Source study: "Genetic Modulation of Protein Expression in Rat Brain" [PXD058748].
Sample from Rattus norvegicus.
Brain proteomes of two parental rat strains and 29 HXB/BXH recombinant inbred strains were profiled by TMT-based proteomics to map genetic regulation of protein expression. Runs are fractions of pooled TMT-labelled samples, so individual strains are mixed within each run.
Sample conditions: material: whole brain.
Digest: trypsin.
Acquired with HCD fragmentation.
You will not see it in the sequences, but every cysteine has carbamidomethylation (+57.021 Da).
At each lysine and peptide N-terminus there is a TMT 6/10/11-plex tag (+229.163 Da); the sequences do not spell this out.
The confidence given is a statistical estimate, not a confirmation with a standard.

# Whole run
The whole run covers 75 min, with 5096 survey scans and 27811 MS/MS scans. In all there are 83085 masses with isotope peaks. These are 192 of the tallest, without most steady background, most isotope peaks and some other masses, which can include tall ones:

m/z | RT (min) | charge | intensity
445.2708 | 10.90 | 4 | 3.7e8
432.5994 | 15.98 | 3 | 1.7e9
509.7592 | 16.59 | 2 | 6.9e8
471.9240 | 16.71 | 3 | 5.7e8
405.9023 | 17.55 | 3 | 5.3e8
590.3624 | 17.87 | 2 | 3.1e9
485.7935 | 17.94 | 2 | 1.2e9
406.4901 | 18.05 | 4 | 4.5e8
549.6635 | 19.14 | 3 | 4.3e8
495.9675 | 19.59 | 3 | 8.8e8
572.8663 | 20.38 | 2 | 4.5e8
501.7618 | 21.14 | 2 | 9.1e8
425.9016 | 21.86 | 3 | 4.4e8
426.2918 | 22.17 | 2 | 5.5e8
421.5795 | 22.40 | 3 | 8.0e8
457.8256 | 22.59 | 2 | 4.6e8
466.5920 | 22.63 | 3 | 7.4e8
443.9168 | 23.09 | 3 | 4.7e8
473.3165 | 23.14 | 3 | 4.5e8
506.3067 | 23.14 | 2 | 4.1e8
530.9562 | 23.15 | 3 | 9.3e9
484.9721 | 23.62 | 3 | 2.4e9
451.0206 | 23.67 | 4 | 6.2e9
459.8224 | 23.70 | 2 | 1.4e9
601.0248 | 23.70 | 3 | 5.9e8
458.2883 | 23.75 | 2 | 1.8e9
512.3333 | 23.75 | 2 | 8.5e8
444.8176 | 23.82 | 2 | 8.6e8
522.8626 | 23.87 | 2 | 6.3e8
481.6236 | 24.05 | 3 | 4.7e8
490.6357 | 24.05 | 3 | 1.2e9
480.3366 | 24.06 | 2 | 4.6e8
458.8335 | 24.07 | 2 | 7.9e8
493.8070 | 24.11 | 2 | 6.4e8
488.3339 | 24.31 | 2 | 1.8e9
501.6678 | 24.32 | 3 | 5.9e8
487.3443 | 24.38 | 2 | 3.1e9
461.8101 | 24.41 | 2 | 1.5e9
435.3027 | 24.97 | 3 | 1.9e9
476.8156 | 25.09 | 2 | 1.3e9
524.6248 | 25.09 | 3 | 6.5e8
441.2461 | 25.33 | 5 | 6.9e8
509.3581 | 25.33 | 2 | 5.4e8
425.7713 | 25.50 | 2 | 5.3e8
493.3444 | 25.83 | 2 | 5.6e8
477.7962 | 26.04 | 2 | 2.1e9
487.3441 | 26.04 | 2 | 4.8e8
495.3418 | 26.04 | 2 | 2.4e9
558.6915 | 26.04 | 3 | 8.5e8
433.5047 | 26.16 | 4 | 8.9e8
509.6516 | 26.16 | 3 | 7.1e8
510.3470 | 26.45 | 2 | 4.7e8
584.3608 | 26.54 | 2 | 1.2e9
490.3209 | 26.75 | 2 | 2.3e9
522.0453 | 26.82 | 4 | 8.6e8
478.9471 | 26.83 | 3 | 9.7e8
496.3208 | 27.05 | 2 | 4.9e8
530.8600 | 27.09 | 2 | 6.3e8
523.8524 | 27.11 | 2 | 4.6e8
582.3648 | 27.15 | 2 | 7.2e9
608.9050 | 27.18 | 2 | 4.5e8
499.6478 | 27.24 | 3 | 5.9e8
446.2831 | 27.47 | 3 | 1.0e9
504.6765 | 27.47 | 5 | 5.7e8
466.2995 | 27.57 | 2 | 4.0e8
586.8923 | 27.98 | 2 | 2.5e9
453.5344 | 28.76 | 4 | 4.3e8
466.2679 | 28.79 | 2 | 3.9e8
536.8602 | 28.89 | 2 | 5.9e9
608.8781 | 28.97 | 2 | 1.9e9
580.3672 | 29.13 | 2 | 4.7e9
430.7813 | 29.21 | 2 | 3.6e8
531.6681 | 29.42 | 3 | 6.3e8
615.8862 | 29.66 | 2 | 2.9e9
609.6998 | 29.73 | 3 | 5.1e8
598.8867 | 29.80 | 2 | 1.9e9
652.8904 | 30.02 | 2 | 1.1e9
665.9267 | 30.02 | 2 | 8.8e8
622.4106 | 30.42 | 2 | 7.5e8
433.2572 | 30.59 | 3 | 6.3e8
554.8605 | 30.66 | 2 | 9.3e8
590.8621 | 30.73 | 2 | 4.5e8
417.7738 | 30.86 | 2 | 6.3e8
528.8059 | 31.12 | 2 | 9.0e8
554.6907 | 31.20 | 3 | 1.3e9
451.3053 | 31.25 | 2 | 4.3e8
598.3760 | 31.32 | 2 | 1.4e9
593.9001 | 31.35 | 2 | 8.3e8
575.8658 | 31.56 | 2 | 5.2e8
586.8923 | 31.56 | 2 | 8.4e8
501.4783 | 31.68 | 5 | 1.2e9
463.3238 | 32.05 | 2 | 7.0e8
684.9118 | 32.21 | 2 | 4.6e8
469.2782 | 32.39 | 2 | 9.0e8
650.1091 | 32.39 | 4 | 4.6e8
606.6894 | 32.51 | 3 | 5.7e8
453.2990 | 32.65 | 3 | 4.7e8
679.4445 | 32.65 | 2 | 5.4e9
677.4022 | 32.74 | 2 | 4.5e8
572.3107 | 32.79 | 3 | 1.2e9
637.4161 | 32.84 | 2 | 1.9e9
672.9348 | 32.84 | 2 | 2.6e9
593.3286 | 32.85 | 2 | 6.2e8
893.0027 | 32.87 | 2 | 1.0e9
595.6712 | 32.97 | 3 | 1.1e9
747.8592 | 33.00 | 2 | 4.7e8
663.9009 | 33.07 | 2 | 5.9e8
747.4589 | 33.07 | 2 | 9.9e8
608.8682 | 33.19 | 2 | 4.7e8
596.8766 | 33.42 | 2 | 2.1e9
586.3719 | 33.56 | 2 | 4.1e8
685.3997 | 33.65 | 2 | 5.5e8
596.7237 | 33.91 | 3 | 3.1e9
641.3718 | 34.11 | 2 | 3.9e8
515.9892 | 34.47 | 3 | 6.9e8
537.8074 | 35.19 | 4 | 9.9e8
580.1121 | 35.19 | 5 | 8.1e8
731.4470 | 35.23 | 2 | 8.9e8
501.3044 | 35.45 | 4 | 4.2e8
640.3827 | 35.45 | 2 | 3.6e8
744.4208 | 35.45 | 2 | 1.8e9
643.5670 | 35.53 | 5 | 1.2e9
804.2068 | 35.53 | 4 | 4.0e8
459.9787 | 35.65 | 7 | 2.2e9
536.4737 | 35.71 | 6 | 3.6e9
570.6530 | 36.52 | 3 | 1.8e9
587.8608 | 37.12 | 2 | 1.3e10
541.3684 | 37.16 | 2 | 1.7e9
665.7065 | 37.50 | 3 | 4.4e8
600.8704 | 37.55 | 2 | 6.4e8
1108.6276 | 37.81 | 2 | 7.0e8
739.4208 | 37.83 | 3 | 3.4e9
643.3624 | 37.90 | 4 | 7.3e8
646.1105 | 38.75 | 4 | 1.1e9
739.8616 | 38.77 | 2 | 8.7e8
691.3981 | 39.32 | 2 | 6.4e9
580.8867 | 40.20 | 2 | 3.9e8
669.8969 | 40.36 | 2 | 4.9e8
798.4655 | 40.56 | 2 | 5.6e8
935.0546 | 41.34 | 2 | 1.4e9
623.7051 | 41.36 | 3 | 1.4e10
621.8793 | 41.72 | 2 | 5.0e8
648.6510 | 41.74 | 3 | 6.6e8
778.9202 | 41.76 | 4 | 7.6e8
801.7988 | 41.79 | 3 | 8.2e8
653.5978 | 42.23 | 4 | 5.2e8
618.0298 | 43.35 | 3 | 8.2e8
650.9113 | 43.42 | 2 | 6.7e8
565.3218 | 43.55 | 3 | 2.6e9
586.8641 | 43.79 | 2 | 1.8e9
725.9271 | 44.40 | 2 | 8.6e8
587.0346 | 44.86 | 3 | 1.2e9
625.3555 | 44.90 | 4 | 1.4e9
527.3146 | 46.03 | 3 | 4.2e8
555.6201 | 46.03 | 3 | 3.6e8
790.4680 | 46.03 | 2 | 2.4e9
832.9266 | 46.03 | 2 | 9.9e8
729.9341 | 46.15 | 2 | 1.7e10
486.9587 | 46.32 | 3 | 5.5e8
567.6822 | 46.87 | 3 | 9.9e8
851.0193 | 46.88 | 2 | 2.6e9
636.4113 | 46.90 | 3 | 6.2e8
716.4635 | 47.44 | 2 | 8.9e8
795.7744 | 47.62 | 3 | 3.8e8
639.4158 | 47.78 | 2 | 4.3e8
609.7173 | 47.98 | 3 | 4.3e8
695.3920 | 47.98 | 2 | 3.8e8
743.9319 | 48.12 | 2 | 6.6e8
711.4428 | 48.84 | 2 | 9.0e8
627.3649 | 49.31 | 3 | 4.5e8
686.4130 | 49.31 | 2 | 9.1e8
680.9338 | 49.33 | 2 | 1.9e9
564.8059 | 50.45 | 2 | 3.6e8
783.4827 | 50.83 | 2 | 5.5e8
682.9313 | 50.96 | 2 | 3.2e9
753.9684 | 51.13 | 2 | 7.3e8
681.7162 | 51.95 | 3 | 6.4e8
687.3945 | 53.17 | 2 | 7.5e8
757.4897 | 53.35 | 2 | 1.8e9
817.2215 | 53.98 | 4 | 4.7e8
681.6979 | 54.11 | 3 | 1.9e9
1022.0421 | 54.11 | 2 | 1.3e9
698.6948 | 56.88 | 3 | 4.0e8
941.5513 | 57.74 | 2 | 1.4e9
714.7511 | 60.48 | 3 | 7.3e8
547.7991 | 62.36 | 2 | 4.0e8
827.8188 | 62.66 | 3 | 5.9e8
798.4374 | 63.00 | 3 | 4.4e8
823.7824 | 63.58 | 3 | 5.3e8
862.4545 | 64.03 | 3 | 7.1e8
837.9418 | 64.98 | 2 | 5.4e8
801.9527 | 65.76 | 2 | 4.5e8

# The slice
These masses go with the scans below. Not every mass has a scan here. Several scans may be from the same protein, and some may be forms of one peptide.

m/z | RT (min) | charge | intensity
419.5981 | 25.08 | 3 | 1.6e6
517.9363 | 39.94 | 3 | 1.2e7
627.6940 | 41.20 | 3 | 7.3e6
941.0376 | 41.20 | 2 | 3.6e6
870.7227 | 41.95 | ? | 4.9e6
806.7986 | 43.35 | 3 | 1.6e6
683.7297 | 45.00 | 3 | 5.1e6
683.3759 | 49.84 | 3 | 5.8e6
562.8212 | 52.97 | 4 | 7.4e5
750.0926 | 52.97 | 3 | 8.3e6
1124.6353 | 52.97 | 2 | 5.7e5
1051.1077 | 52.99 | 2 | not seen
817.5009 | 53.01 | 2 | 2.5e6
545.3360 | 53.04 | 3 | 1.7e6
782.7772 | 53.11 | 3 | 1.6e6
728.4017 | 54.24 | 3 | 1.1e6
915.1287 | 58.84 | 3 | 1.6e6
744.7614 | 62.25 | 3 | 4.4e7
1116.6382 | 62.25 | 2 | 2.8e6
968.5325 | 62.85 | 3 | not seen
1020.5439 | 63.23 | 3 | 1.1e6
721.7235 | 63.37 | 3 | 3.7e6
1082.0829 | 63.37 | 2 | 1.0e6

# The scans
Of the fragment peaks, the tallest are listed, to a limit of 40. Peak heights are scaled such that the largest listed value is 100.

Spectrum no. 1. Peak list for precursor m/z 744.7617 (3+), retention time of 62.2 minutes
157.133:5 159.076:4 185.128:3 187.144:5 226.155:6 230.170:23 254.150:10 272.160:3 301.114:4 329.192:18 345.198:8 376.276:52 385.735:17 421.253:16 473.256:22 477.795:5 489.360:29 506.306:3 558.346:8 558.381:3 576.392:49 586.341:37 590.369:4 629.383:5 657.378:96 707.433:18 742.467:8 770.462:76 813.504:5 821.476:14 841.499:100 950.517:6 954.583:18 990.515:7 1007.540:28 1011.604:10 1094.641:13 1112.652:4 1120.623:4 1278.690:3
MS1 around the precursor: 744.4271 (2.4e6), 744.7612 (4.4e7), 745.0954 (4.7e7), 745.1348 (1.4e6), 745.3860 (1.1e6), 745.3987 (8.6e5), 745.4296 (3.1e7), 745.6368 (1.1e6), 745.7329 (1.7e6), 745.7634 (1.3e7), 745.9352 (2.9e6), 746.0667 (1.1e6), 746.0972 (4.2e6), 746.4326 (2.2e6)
Candidates, best first:
1. DQLALAIGTLGENMSLK, very high
Protein: Elongation factor Ts, mitochondrial (Tsfm, Q9QYU2)
Annotated peaks: 157.13 -> int(LA-CO), 159.08 -> int(GT), 185.13 -> int(LA), 230.17 -> whole tag, 254.15 -> int(IGT-H2O), 272.16 -> int(IGT), 301.11 -> int(GEN), 345.20 -> b1, 376.28 -> y1, 473.26 -> b2, 489.36 -> y2, 558.35 -> a3, 558.38 -> y3-H2O, 576.39 -> y3, 586.34 -> b3, 629.38 -> a4, 657.38 -> b4, 707.43 -> y4, 742.47 -> a5, 770.46 -> b5, 813.50 -> a6, 821.48 -> y5, 841.50 -> b6, 950.52 -> y6, 954.58 -> b7, 990.52 -> y7-NH3, 1007.54 -> y7, 1011.60 -> b8, 1094.64 -> b9-H2O, 1112.65 -> b9, 1120.62 -> y8, 1278.69 -> y10

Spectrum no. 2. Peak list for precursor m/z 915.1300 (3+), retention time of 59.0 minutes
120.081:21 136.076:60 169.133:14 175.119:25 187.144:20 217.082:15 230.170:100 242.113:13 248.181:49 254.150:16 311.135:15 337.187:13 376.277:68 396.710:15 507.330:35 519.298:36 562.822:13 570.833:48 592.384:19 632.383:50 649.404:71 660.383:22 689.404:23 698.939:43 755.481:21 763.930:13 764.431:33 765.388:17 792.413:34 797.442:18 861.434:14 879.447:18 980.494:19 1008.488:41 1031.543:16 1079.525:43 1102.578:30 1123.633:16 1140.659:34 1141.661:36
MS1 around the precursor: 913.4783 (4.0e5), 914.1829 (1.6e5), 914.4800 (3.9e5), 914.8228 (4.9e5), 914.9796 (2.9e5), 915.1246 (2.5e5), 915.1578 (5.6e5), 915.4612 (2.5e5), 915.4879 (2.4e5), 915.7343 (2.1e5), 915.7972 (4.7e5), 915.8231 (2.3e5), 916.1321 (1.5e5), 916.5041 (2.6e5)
Candidates, best first:
1. TSTLCSEAYNATLAAYHSWIVR, very high
Protein: Ceramide-1-phosphate transfer protein (Cptp, Q5XIS2)
Annotated peaks: 136.08 -> Y immonium, 175.12 -> y1, 230.17 -> whole tag, 519.30 -> b3, 632.38 -> b4, 660.38 -> y5, 792.41 -> b5, 797.44 -> y6, 861.43 -> b6-H2O, 879.45 -> b6, 980.49 -> a7, 1008.49 -> b7, 1031.54 -> y8, 1079.53 -> b8, 1102.58 -> y9

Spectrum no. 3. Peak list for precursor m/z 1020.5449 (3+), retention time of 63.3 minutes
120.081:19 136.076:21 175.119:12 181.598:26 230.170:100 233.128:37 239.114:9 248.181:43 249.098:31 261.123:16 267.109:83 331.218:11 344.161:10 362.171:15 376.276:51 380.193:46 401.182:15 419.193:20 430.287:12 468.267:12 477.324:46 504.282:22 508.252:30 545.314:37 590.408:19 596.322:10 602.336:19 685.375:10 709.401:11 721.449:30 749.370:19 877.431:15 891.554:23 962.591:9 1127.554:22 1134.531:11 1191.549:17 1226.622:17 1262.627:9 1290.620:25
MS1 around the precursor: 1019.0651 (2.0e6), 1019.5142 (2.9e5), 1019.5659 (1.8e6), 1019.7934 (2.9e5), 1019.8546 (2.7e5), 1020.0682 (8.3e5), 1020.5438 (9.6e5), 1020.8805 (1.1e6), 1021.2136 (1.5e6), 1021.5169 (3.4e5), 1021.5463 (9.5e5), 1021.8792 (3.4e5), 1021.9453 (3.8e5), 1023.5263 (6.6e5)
Candidates, best first:
1. TVDGM(+15.99)QQEGVPYTGILYAGIMLTK, very high
Protein: Trifunctional purine biosynthetic protein adenosine-3 (Gart, A6JLG8)
Annotated peaks: 136.08 -> Y immonium, 230.17 -> whole tag, 331.22 -> b1, 344.16 -> int(PYT-H2O), 362.17 -> int(PYT), 376.28 -> y1, 419.19 -> int(PYTG), 430.29 -> b2, 477.32 -> y2, 545.31 -> b3, 590.41 -> y3, 602.34 -> b4, 685.38 -> b5-CH4SO, 721.45 -> y4, 749.37 -> b5, 877.43 -> b6, 891.55 -> y6, 962.59 -> y7, 1127.55 -> b9-CH4SO, 1134.53 -> b8, 1191.55 -> b9, 1226.62 -> b10-CH4SO, 1262.63 -> a10, 1290.62 -> b10

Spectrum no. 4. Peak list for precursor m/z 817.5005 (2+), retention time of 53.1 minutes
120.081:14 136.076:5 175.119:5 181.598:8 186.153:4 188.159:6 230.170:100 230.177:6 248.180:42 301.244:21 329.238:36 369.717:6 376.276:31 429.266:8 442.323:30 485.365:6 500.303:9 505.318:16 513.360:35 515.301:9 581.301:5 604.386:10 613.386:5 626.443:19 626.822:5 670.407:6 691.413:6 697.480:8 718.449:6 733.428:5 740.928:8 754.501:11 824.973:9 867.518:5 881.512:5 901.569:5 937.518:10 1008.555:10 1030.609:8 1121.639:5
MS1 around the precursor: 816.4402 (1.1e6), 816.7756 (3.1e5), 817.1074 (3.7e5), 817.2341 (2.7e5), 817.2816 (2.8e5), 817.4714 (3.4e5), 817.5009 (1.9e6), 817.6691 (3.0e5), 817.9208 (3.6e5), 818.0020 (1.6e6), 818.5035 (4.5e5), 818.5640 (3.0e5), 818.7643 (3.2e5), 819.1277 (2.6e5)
Candidates, best first:
1. VLALAGFEVEK, very high
Protein: Protein LZIC (Lzic, Q5PQN7)
Annotated peaks: 120.08 -> F immonium, 230.17 -> whole tag, 301.24 -> a1, 329.24 -> b1, 376.28 -> y1, 442.32 -> b2, 485.37 -> a3, 505.32 -> y2, 513.36 -> b3, 604.39 -> y3, 626.44 -> b4, 697.48 -> b5, 733.43 -> y4, 754.50 -> b6, 901.57 -> b7, 937.52 -> y6, 1008.56 -> y7, 1030.61 -> b8, 1121.64 -> y8

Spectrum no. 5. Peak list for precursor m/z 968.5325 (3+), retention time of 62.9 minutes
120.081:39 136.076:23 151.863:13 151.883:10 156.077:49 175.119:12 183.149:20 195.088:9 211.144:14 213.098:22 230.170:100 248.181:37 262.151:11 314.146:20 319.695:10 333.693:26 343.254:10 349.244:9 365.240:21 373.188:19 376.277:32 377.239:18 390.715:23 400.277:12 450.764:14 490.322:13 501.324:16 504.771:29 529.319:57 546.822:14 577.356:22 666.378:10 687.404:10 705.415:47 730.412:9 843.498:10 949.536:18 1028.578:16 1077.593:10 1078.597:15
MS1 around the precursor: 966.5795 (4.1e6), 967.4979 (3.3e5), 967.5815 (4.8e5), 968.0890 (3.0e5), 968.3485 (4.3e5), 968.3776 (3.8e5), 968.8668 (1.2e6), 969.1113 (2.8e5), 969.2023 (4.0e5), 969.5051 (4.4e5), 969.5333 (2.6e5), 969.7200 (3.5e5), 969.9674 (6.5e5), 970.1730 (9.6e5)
Candidates, best first:
1. GLLCGLGAGVAEAVVVVCPM(+15.99)ETVK, high
Protein: Tricarboxylate transport protein, mitochondrial (Slc25a1, P32089)
Annotated peaks: 230.17 -> whole tag, 376.28 -> y1, 400.28 -> b2, 730.41 -> b5, 843.50 -> b6, 1028.58 -> b9, 1078.60 -> y19-H2O++

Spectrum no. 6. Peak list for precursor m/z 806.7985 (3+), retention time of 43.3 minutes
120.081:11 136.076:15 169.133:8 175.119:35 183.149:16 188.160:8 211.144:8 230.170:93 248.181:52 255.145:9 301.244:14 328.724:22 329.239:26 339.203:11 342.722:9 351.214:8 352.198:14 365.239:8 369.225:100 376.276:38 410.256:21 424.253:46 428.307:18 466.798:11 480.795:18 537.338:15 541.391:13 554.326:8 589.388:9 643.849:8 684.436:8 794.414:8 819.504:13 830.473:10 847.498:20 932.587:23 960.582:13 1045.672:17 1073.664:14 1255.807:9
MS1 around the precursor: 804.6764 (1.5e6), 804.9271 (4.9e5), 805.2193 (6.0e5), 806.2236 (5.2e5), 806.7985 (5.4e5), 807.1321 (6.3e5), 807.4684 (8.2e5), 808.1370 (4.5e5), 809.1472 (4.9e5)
Candidates, best first:
1. RGQIYILPIQVNPVNDPPR, high
Protein: Chondroitin sulfate proteoglycan 4 (Cspg4, Q00657)
Annotated peaks: 136.08 -> Y immonium, 175.12 -> y1, 183.15 -> int(LP-CO), 211.14 -> int(LP), 230.17 -> whole tag, 255.15 -> y2-NH3, 339.20 -> int(PIQ), 342.72 -> b4++, 351.21 -> y3-H2O, 352.20 -> y3-NH3, 369.23 -> y3, 424.25 -> b5++, 480.80 -> b6++, 537.34 -> b7++, 554.33 -> b3-NH3, 684.44 -> b4, 794.41 -> y7, 819.50 -> a5, 830.47 -> b5-NH3, 847.50 -> b5, 932.59 -> a6, 960.58 -> b6, 1045.67 -> a7, 1073.66 -> b7

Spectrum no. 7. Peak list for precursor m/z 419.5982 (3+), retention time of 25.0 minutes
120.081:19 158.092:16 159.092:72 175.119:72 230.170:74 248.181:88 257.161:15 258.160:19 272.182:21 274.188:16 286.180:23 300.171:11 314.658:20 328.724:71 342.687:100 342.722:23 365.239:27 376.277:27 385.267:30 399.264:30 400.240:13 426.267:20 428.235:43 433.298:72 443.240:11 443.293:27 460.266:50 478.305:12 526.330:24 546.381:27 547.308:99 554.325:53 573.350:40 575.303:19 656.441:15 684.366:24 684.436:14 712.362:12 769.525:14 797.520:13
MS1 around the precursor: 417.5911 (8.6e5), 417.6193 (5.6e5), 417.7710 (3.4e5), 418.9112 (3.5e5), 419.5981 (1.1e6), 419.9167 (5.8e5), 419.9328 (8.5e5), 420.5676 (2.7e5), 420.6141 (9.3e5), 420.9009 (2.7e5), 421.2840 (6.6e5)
Candidates, best first:
1. RGQILWVR, very high
Protein: Plasma membrane calcium-transporting ATPase 4 (Atp2b4, Q64542)
Annotated peaks: 158.09 -> y1-NH3, 159.09 -> W immonium, 175.12 -> y1, 230.17 -> whole tag, 257.16 -> y2-NH3, 274.19 -> y2, 286.18 -> b3++, 342.72 -> b4++, 399.26 -> b5++, 426.27 -> b2-NH3, 443.24 -> y3-NH3, 443.29 -> b2, 460.27 -> y3, 554.33 -> b3-NH3, 573.35 -> y4, 656.44 -> a4, 684.44 -> b4, 769.53 -> a5, 797.52 -> b5

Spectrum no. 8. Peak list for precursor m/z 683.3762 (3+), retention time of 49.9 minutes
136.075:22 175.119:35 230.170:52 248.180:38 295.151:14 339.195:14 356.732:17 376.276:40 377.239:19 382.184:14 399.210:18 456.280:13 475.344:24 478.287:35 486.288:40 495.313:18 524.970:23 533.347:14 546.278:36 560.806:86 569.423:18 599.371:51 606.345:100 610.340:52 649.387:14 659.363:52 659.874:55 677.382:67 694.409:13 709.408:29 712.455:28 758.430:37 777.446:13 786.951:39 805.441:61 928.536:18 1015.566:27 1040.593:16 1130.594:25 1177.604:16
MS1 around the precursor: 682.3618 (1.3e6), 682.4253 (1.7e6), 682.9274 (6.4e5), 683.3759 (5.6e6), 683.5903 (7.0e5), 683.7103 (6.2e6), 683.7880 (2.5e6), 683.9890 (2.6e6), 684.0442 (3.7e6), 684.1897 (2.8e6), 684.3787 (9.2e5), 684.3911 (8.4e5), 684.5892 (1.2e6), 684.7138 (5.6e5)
Candidates, best first:
1. FTQAQLDSGLVLFSHR, very high
Protein: Chondroitin sulfate proteoglycan 4 (Cspg4, Q00657)
Annotated peaks: 175.12 -> y1, 230.17 -> whole tag, 295.15 -> y2-NH3, 377.24 -> b1, 382.18 -> y3-NH3, 399.21 -> y3, 478.29 -> b2, 546.28 -> y4, 606.35 -> b3, 649.39 -> a4, 659.36 -> y5, 677.38 -> b4, 758.43 -> y6, 777.45 -> a5, 805.44 -> b5, 928.54 -> y8, 1015.57 -> y9, 1130.59 -> y10, 1177.60 -> b9

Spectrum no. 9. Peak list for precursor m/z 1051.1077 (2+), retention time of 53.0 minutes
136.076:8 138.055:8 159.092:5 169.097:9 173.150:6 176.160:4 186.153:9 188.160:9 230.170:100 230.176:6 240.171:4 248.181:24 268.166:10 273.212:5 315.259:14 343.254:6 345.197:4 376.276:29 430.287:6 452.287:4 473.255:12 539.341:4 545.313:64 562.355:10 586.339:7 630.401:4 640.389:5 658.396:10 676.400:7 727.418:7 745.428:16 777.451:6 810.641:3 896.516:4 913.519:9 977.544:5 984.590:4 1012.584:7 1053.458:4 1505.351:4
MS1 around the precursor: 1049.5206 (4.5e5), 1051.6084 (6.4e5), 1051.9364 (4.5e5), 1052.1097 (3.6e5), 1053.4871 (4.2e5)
Candidates, best first:
1. LSDLSPAVIAQTNWK, very high
Protein: DENN domain containing 5B (Dennd5b, A0A8I5ZYN4)
Annotated peaks: 159.09 -> W immonium, 169.10 -> int(PA), 230.17 -> whole tag, 268.17 -> int(PAV), 315.26 -> a1, 343.25 -> b1, 376.28 -> y1, 430.29 -> b2, 452.29 -> int(PAVIA), 545.31 -> b3, 562.36 -> y2, 586.34 -> y8-NH3++, 630.40 -> a4, 640.39 -> b4-H2O, 658.40 -> b4, 676.40 -> y3, 727.42 -> b5-H2O, 745.43 -> b5, 777.45 -> y4, 913.52 -> b7, 984.59 -> a8, 1012.58 -> b8

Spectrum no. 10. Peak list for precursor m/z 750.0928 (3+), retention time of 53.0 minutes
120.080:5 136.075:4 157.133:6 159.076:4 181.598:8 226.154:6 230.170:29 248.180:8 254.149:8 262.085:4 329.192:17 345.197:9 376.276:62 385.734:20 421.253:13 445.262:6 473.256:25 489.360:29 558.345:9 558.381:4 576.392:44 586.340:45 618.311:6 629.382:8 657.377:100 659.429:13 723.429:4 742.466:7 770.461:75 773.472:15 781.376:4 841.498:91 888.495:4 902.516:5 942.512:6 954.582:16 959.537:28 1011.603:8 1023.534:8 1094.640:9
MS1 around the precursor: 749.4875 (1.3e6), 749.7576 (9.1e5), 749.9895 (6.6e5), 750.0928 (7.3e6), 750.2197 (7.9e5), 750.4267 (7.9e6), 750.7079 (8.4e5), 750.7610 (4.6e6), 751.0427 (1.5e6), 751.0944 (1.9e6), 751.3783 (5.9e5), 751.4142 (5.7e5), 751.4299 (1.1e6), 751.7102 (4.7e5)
Compared with scan 1, the neutral mass is about 15.99 Da heavier. The peaks in common include that scan's b4, b5, b6, b7, b8, y1, y2 and y3. Shifted by that mass: that scan's y4 to 723.43, y7 to 1023.53.
Candidates, best first:
1. DQLALAIGTLGENM(+15.99)SLK, very high
Protein: Elongation factor Ts, mitochondrial (Tsfm, Q9QYU2)
Annotated peaks: 159.08 -> int(GT), 230.17 -> whole tag, 262.09 -> int(NM(+15.99)), 345.20 -> b1, 376.28 -> y1, 445.26 -> a2, 473.26 -> b2, 489.36 -> y2, 558.35 -> a3, 558.38 -> y3-H2O, 576.39 -> y3, 586.34 -> b3, 629.38 -> a4, 657.38 -> b4, 659.43 -> y4-CH4SO, 723.43 -> y4, 742.47 -> a5, 770.46 -> b5, 773.47 -> y5-CH4SO, 841.50 -> b6, 902.52 -> y6-CH4SO, 954.58 -> b7, 959.54 -> y7-CH4SO, 1011.60 -> b8, 1023.53 -> y7, 1094.64 -> b9-H2O

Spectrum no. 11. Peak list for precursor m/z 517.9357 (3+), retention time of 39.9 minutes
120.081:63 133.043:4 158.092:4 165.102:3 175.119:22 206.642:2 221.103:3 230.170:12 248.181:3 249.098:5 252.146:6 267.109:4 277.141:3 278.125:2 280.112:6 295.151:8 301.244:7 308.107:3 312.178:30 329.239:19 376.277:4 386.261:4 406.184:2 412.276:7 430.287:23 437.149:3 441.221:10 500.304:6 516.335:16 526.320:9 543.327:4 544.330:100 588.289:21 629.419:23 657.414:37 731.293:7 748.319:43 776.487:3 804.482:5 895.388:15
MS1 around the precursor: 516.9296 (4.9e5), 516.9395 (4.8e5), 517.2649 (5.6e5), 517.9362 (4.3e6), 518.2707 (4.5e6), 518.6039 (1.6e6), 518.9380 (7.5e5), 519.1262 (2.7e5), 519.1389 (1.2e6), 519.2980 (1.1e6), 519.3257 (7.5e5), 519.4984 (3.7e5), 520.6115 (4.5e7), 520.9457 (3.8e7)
Candidates, best first:
1. VTNLFCFEHR, very high
Protein: Zinc finger protein-like 1 (Zfpl1, A6HZD4)
Annotated peaks: 120.08 -> F immonium, 133.04 -> C(cam) immonium, 158.09 -> y1-NH3, 175.12 -> y1, 230.17 -> whole tag, 249.10 -> int(EH-H2O), 267.11 -> int(EH), 280.11 -> int(FC-CO), 295.15 -> y2-NH3, 301.24 -> a1, 308.11 -> int(FC), 312.18 -> y2, 329.24 -> b1, 412.28 -> b2-H2O, 430.29 -> b2, 437.15 -> int(CFE), 441.22 -> y3, 516.34 -> a3, 526.32 -> b3-H2O, 544.33 -> b3, 588.29 -> y4, 629.42 -> a4, 657.41 -> b4, 731.29 -> y5-NH3, 748.32 -> y5, 776.49 -> a5, 804.48 -> b5, 895.39 -> y6

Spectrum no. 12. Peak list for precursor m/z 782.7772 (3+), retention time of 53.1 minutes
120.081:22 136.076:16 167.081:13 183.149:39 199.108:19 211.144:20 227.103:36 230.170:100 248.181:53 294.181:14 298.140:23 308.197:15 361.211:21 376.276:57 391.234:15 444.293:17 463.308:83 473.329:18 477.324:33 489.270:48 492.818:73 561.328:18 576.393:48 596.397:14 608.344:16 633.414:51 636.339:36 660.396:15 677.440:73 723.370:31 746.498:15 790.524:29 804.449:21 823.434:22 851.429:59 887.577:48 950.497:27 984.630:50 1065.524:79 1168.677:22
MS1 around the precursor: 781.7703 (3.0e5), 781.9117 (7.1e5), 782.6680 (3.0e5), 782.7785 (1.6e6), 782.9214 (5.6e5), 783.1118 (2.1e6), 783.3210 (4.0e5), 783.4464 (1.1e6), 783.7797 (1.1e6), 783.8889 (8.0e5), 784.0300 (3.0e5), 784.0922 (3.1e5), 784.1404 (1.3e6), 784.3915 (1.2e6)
Candidates, best first:
1. MQFSQVDPSLPPLTISK, very high
Protein: Type II inositol 1,4,5-trisphosphate 5-phosphatase (Inpp5b, D4A2N2)
Annotated peaks: 120.08 -> F immonium, 183.15 -> int(LP-CO), 211.14 -> int(LP), 230.17 -> whole tag, 308.20 -> int(LPP), 361.21 -> b1, 376.28 -> y1, 444.29 -> y6++, 463.31 -> y2, 489.27 -> b2, 492.82 -> y7++, 576.39 -> y3, 608.34 -> a3, 636.34 -> b3, 677.44 -> y4, 723.37 -> b4, 790.52 -> y5, 823.43 -> a5, 851.43 -> b5, 887.58 -> y6, 950.50 -> b6, 984.63 -> y7, 1065.52 -> b7

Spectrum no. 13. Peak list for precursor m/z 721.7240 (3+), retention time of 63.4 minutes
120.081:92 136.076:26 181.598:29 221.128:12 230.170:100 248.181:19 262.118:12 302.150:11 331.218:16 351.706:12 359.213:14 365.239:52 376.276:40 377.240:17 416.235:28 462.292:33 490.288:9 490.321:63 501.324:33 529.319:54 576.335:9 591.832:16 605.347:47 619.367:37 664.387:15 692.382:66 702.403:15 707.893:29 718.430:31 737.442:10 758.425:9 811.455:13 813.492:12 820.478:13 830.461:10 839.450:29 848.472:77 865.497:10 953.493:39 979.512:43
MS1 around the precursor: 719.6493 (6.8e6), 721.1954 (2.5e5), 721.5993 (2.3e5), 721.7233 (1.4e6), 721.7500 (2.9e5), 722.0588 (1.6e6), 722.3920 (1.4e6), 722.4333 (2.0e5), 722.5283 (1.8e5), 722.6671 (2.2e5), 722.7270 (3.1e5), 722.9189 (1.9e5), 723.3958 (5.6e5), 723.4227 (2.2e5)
Candidates, best first:
1. FIETQMFATFIDNK, very high
Protein: DENN domain containing 5B (Dennd5b, A0A8I5ZYN4)
Annotated peaks: 120.08 -> F immonium, 230.17 -> whole tag, 376.28 -> y1, 377.24 -> b1, 490.32 -> b2, 605.35 -> y3, 619.37 -> b3, 702.40 -> b4-H2O, 718.43 -> y4, 820.48 -> a5, 830.46 -> b5-H2O, 848.47 -> b5, 865.50 -> y5, 979.51 -> b6

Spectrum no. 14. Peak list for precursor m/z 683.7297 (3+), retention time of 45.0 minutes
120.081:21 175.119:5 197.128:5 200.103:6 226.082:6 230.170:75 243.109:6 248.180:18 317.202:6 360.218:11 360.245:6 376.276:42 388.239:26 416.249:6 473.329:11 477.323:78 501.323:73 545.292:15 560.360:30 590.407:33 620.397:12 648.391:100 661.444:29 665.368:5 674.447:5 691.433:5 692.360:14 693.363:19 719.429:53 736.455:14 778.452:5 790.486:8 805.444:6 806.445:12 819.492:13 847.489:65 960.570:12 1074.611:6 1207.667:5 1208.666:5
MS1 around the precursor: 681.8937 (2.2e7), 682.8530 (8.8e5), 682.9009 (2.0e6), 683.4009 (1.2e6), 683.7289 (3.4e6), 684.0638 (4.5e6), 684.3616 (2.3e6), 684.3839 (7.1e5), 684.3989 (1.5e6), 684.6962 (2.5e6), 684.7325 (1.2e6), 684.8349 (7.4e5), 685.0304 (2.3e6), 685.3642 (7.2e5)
Candidates, best first:
1. SALFAQLNQGEAITK, very high
Protein: Adenylyl cyclase-associated protein 2 (Cap2, P52481)
Annotated peaks: 120.08 -> F immonium, 200.10 -> int(AQ), 230.17 -> whole tag, 243.11 -> int(NQ), 317.20 -> b1, 360.25 -> a2, 376.28 -> y1, 388.24 -> b2, 473.33 -> a3, 477.32 -> y2, 501.32 -> b3, 590.41 -> y3, 620.40 -> a4, 648.39 -> b4, 661.44 -> y4, 691.43 -> a5, 719.43 -> b5, 790.49 -> y5, 819.49 -> a6, 847.49 -> b6, 960.57 -> b7, 1074.61 -> b8

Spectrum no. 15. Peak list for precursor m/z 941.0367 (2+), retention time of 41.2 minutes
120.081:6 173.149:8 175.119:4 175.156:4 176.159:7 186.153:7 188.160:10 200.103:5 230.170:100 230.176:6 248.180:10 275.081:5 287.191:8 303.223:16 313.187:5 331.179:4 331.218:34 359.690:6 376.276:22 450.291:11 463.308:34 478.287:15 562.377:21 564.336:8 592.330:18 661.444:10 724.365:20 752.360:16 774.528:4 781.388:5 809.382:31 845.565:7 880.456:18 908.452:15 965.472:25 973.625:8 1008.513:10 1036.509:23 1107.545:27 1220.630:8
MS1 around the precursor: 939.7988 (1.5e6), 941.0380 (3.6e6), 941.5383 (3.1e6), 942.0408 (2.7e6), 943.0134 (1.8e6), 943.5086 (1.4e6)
Candidates, best first:
1. TFNCGVGAALVVSK, very high
Protein: Trifunctional purine biosynthetic protein adenosine-3 (Gart, A6JLG8)
Annotated peaks: 120.08 -> F immonium, 200.10 -> int(GAA), 230.17 -> whole tag, 275.08 -> int(NC), 303.22 -> a1, 313.19 -> int(GAAL), 331.22 -> b1, 376.28 -> y1, 450.29 -> a2, 463.31 -> y2, 478.29 -> b2, 562.38 -> y3, 564.34 -> a3, 592.33 -> b3, 661.44 -> y4, 724.37 -> a4, 752.36 -> b4, 774.53 -> y5, 781.39 -> a5, 809.38 -> b5, 845.57 -> y6, 880.46 -> a6, 908.45 -> b6, 965.47 -> b7, 973.63 -> y8, 1008.51 -> a8, 1036.51 -> b8, 1107.55 -> b9, 1220.63 -> b10

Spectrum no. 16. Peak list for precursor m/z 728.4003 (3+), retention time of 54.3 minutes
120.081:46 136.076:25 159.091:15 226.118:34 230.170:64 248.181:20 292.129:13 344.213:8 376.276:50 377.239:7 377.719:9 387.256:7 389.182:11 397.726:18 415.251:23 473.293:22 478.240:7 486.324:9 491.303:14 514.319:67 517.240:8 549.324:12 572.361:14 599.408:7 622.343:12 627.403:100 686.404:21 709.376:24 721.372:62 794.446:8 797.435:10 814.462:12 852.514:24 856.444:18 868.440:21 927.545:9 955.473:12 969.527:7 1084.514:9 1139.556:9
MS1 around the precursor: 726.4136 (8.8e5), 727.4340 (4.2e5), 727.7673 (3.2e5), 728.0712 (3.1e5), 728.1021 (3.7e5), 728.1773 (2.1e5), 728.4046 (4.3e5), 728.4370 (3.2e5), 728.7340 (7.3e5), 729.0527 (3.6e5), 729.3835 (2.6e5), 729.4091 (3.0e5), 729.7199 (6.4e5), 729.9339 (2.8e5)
Candidates, best first:
1. NAVIPQYQALFSMDK, very high
Protein: ATP-dependent clpX-like chaperone, mitochondrial (Clpx, Q5U2U0)
Annotated peaks: 120.08 -> F immonium, 136.08 -> Y immonium, 226.12 -> int(PQ), 230.17 -> whole tag, 292.13 -> int(QY), 344.21 -> b1, 376.28 -> y1, 387.26 -> a2, 389.18 -> int(PQY), 415.25 -> b2, 473.29 -> y2-H2O, 486.32 -> a3, 491.30 -> y2, 514.32 -> b3, 517.24 -> int(PQYQ), 599.41 -> a4, 622.34 -> y3, 627.40 -> b4, 709.38 -> y4, 721.37 -> y10-H2O++, 852.51 -> b6, 856.44 -> y5, 969.53 -> y6

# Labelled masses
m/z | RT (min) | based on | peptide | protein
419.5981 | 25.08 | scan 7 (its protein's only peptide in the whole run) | RGQILWVR | Atp2b4 (rests on one peptide)
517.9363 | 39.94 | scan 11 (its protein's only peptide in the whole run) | VTNLFCFEHR | Zfpl1 (rests on one peptide)
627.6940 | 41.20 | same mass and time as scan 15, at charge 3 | TFNCGVGAALVVSK | Gart
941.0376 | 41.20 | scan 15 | TFNCGVGAALVVSK | Gart
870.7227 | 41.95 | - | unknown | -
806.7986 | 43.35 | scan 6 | RGQIYILPIQVNPVNDPPR | Cspg4
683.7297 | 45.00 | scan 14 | SALFAQLNQGEAITK | Cap2
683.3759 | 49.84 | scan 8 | FTQAQLDSGLVLFSHR | Cspg4
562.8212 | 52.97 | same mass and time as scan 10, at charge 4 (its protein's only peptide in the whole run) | DQLALAIGTLGENM(+15.99)SLK | Tsfm (rests on one peptide)
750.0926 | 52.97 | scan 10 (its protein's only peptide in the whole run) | DQLALAIGTLGENM(+15.99)SLK | Tsfm (rests on one peptide)
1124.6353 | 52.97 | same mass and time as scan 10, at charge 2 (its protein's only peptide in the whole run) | DQLALAIGTLGENM(+15.99)SLK | Tsfm (rests on one peptide)
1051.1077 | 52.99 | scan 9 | LSDLSPAVIAQTNWK | Dennd5b
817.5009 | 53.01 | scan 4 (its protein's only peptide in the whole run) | VLALAGFEVEK | Lzic (rests on one peptide)
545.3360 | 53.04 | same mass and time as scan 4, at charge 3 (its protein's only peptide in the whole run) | VLALAGFEVEK | Lzic (rests on one peptide)
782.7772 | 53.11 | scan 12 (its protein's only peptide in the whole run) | MQFSQVDPSLPPLTISK | Inpp5b (rests on one peptide)
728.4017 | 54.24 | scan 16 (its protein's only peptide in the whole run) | NAVIPQYQALFSMDK | Clpx (rests on one peptide)
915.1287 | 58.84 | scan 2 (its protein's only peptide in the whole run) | TSTLCSEAYNATLAAYHSWIVR | Cptp (rests on one peptide)
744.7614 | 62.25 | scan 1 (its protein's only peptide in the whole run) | DQLALAIGTLGENMSLK | Tsfm (rests on one peptide)
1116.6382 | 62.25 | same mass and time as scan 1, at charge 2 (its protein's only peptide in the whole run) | DQLALAIGTLGENMSLK | Tsfm (rests on one peptide)
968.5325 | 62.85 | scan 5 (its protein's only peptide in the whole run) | GLLCGLGAGVAEAVVVVCPM(+15.99)ETVK | Slc25a1 (rests on one peptide)
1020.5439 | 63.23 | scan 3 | TVDGM(+15.99)QQEGVPYTGILYAGIMLTK | Gart
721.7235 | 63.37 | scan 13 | FIETQMFATFIDNK | Dennd5b
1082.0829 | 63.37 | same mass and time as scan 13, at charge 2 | FIETQMFATFIDNK | Dennd5b

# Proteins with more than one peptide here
- Scans 3 and 15: 2 peptides of Trifunctional purine biosynthetic protein adenosine-3 (Gart, A6JLG8). These scans cover residues 258-281 and 730-743 of its 1010 residues.
- Scans 6 and 8: 2 peptides of Chondroitin sulfate proteoglycan 4 (Cspg4, Q00657). These scans cover residues 537-555 and 1538-1553 of its 2326 residues.
- Scans 9 and 13: 2 peptides of DENN domain containing 5B (Dennd5b, A0A8I5ZYN4). These scans cover residues 561-574 and 757-771 of its 1311 residues.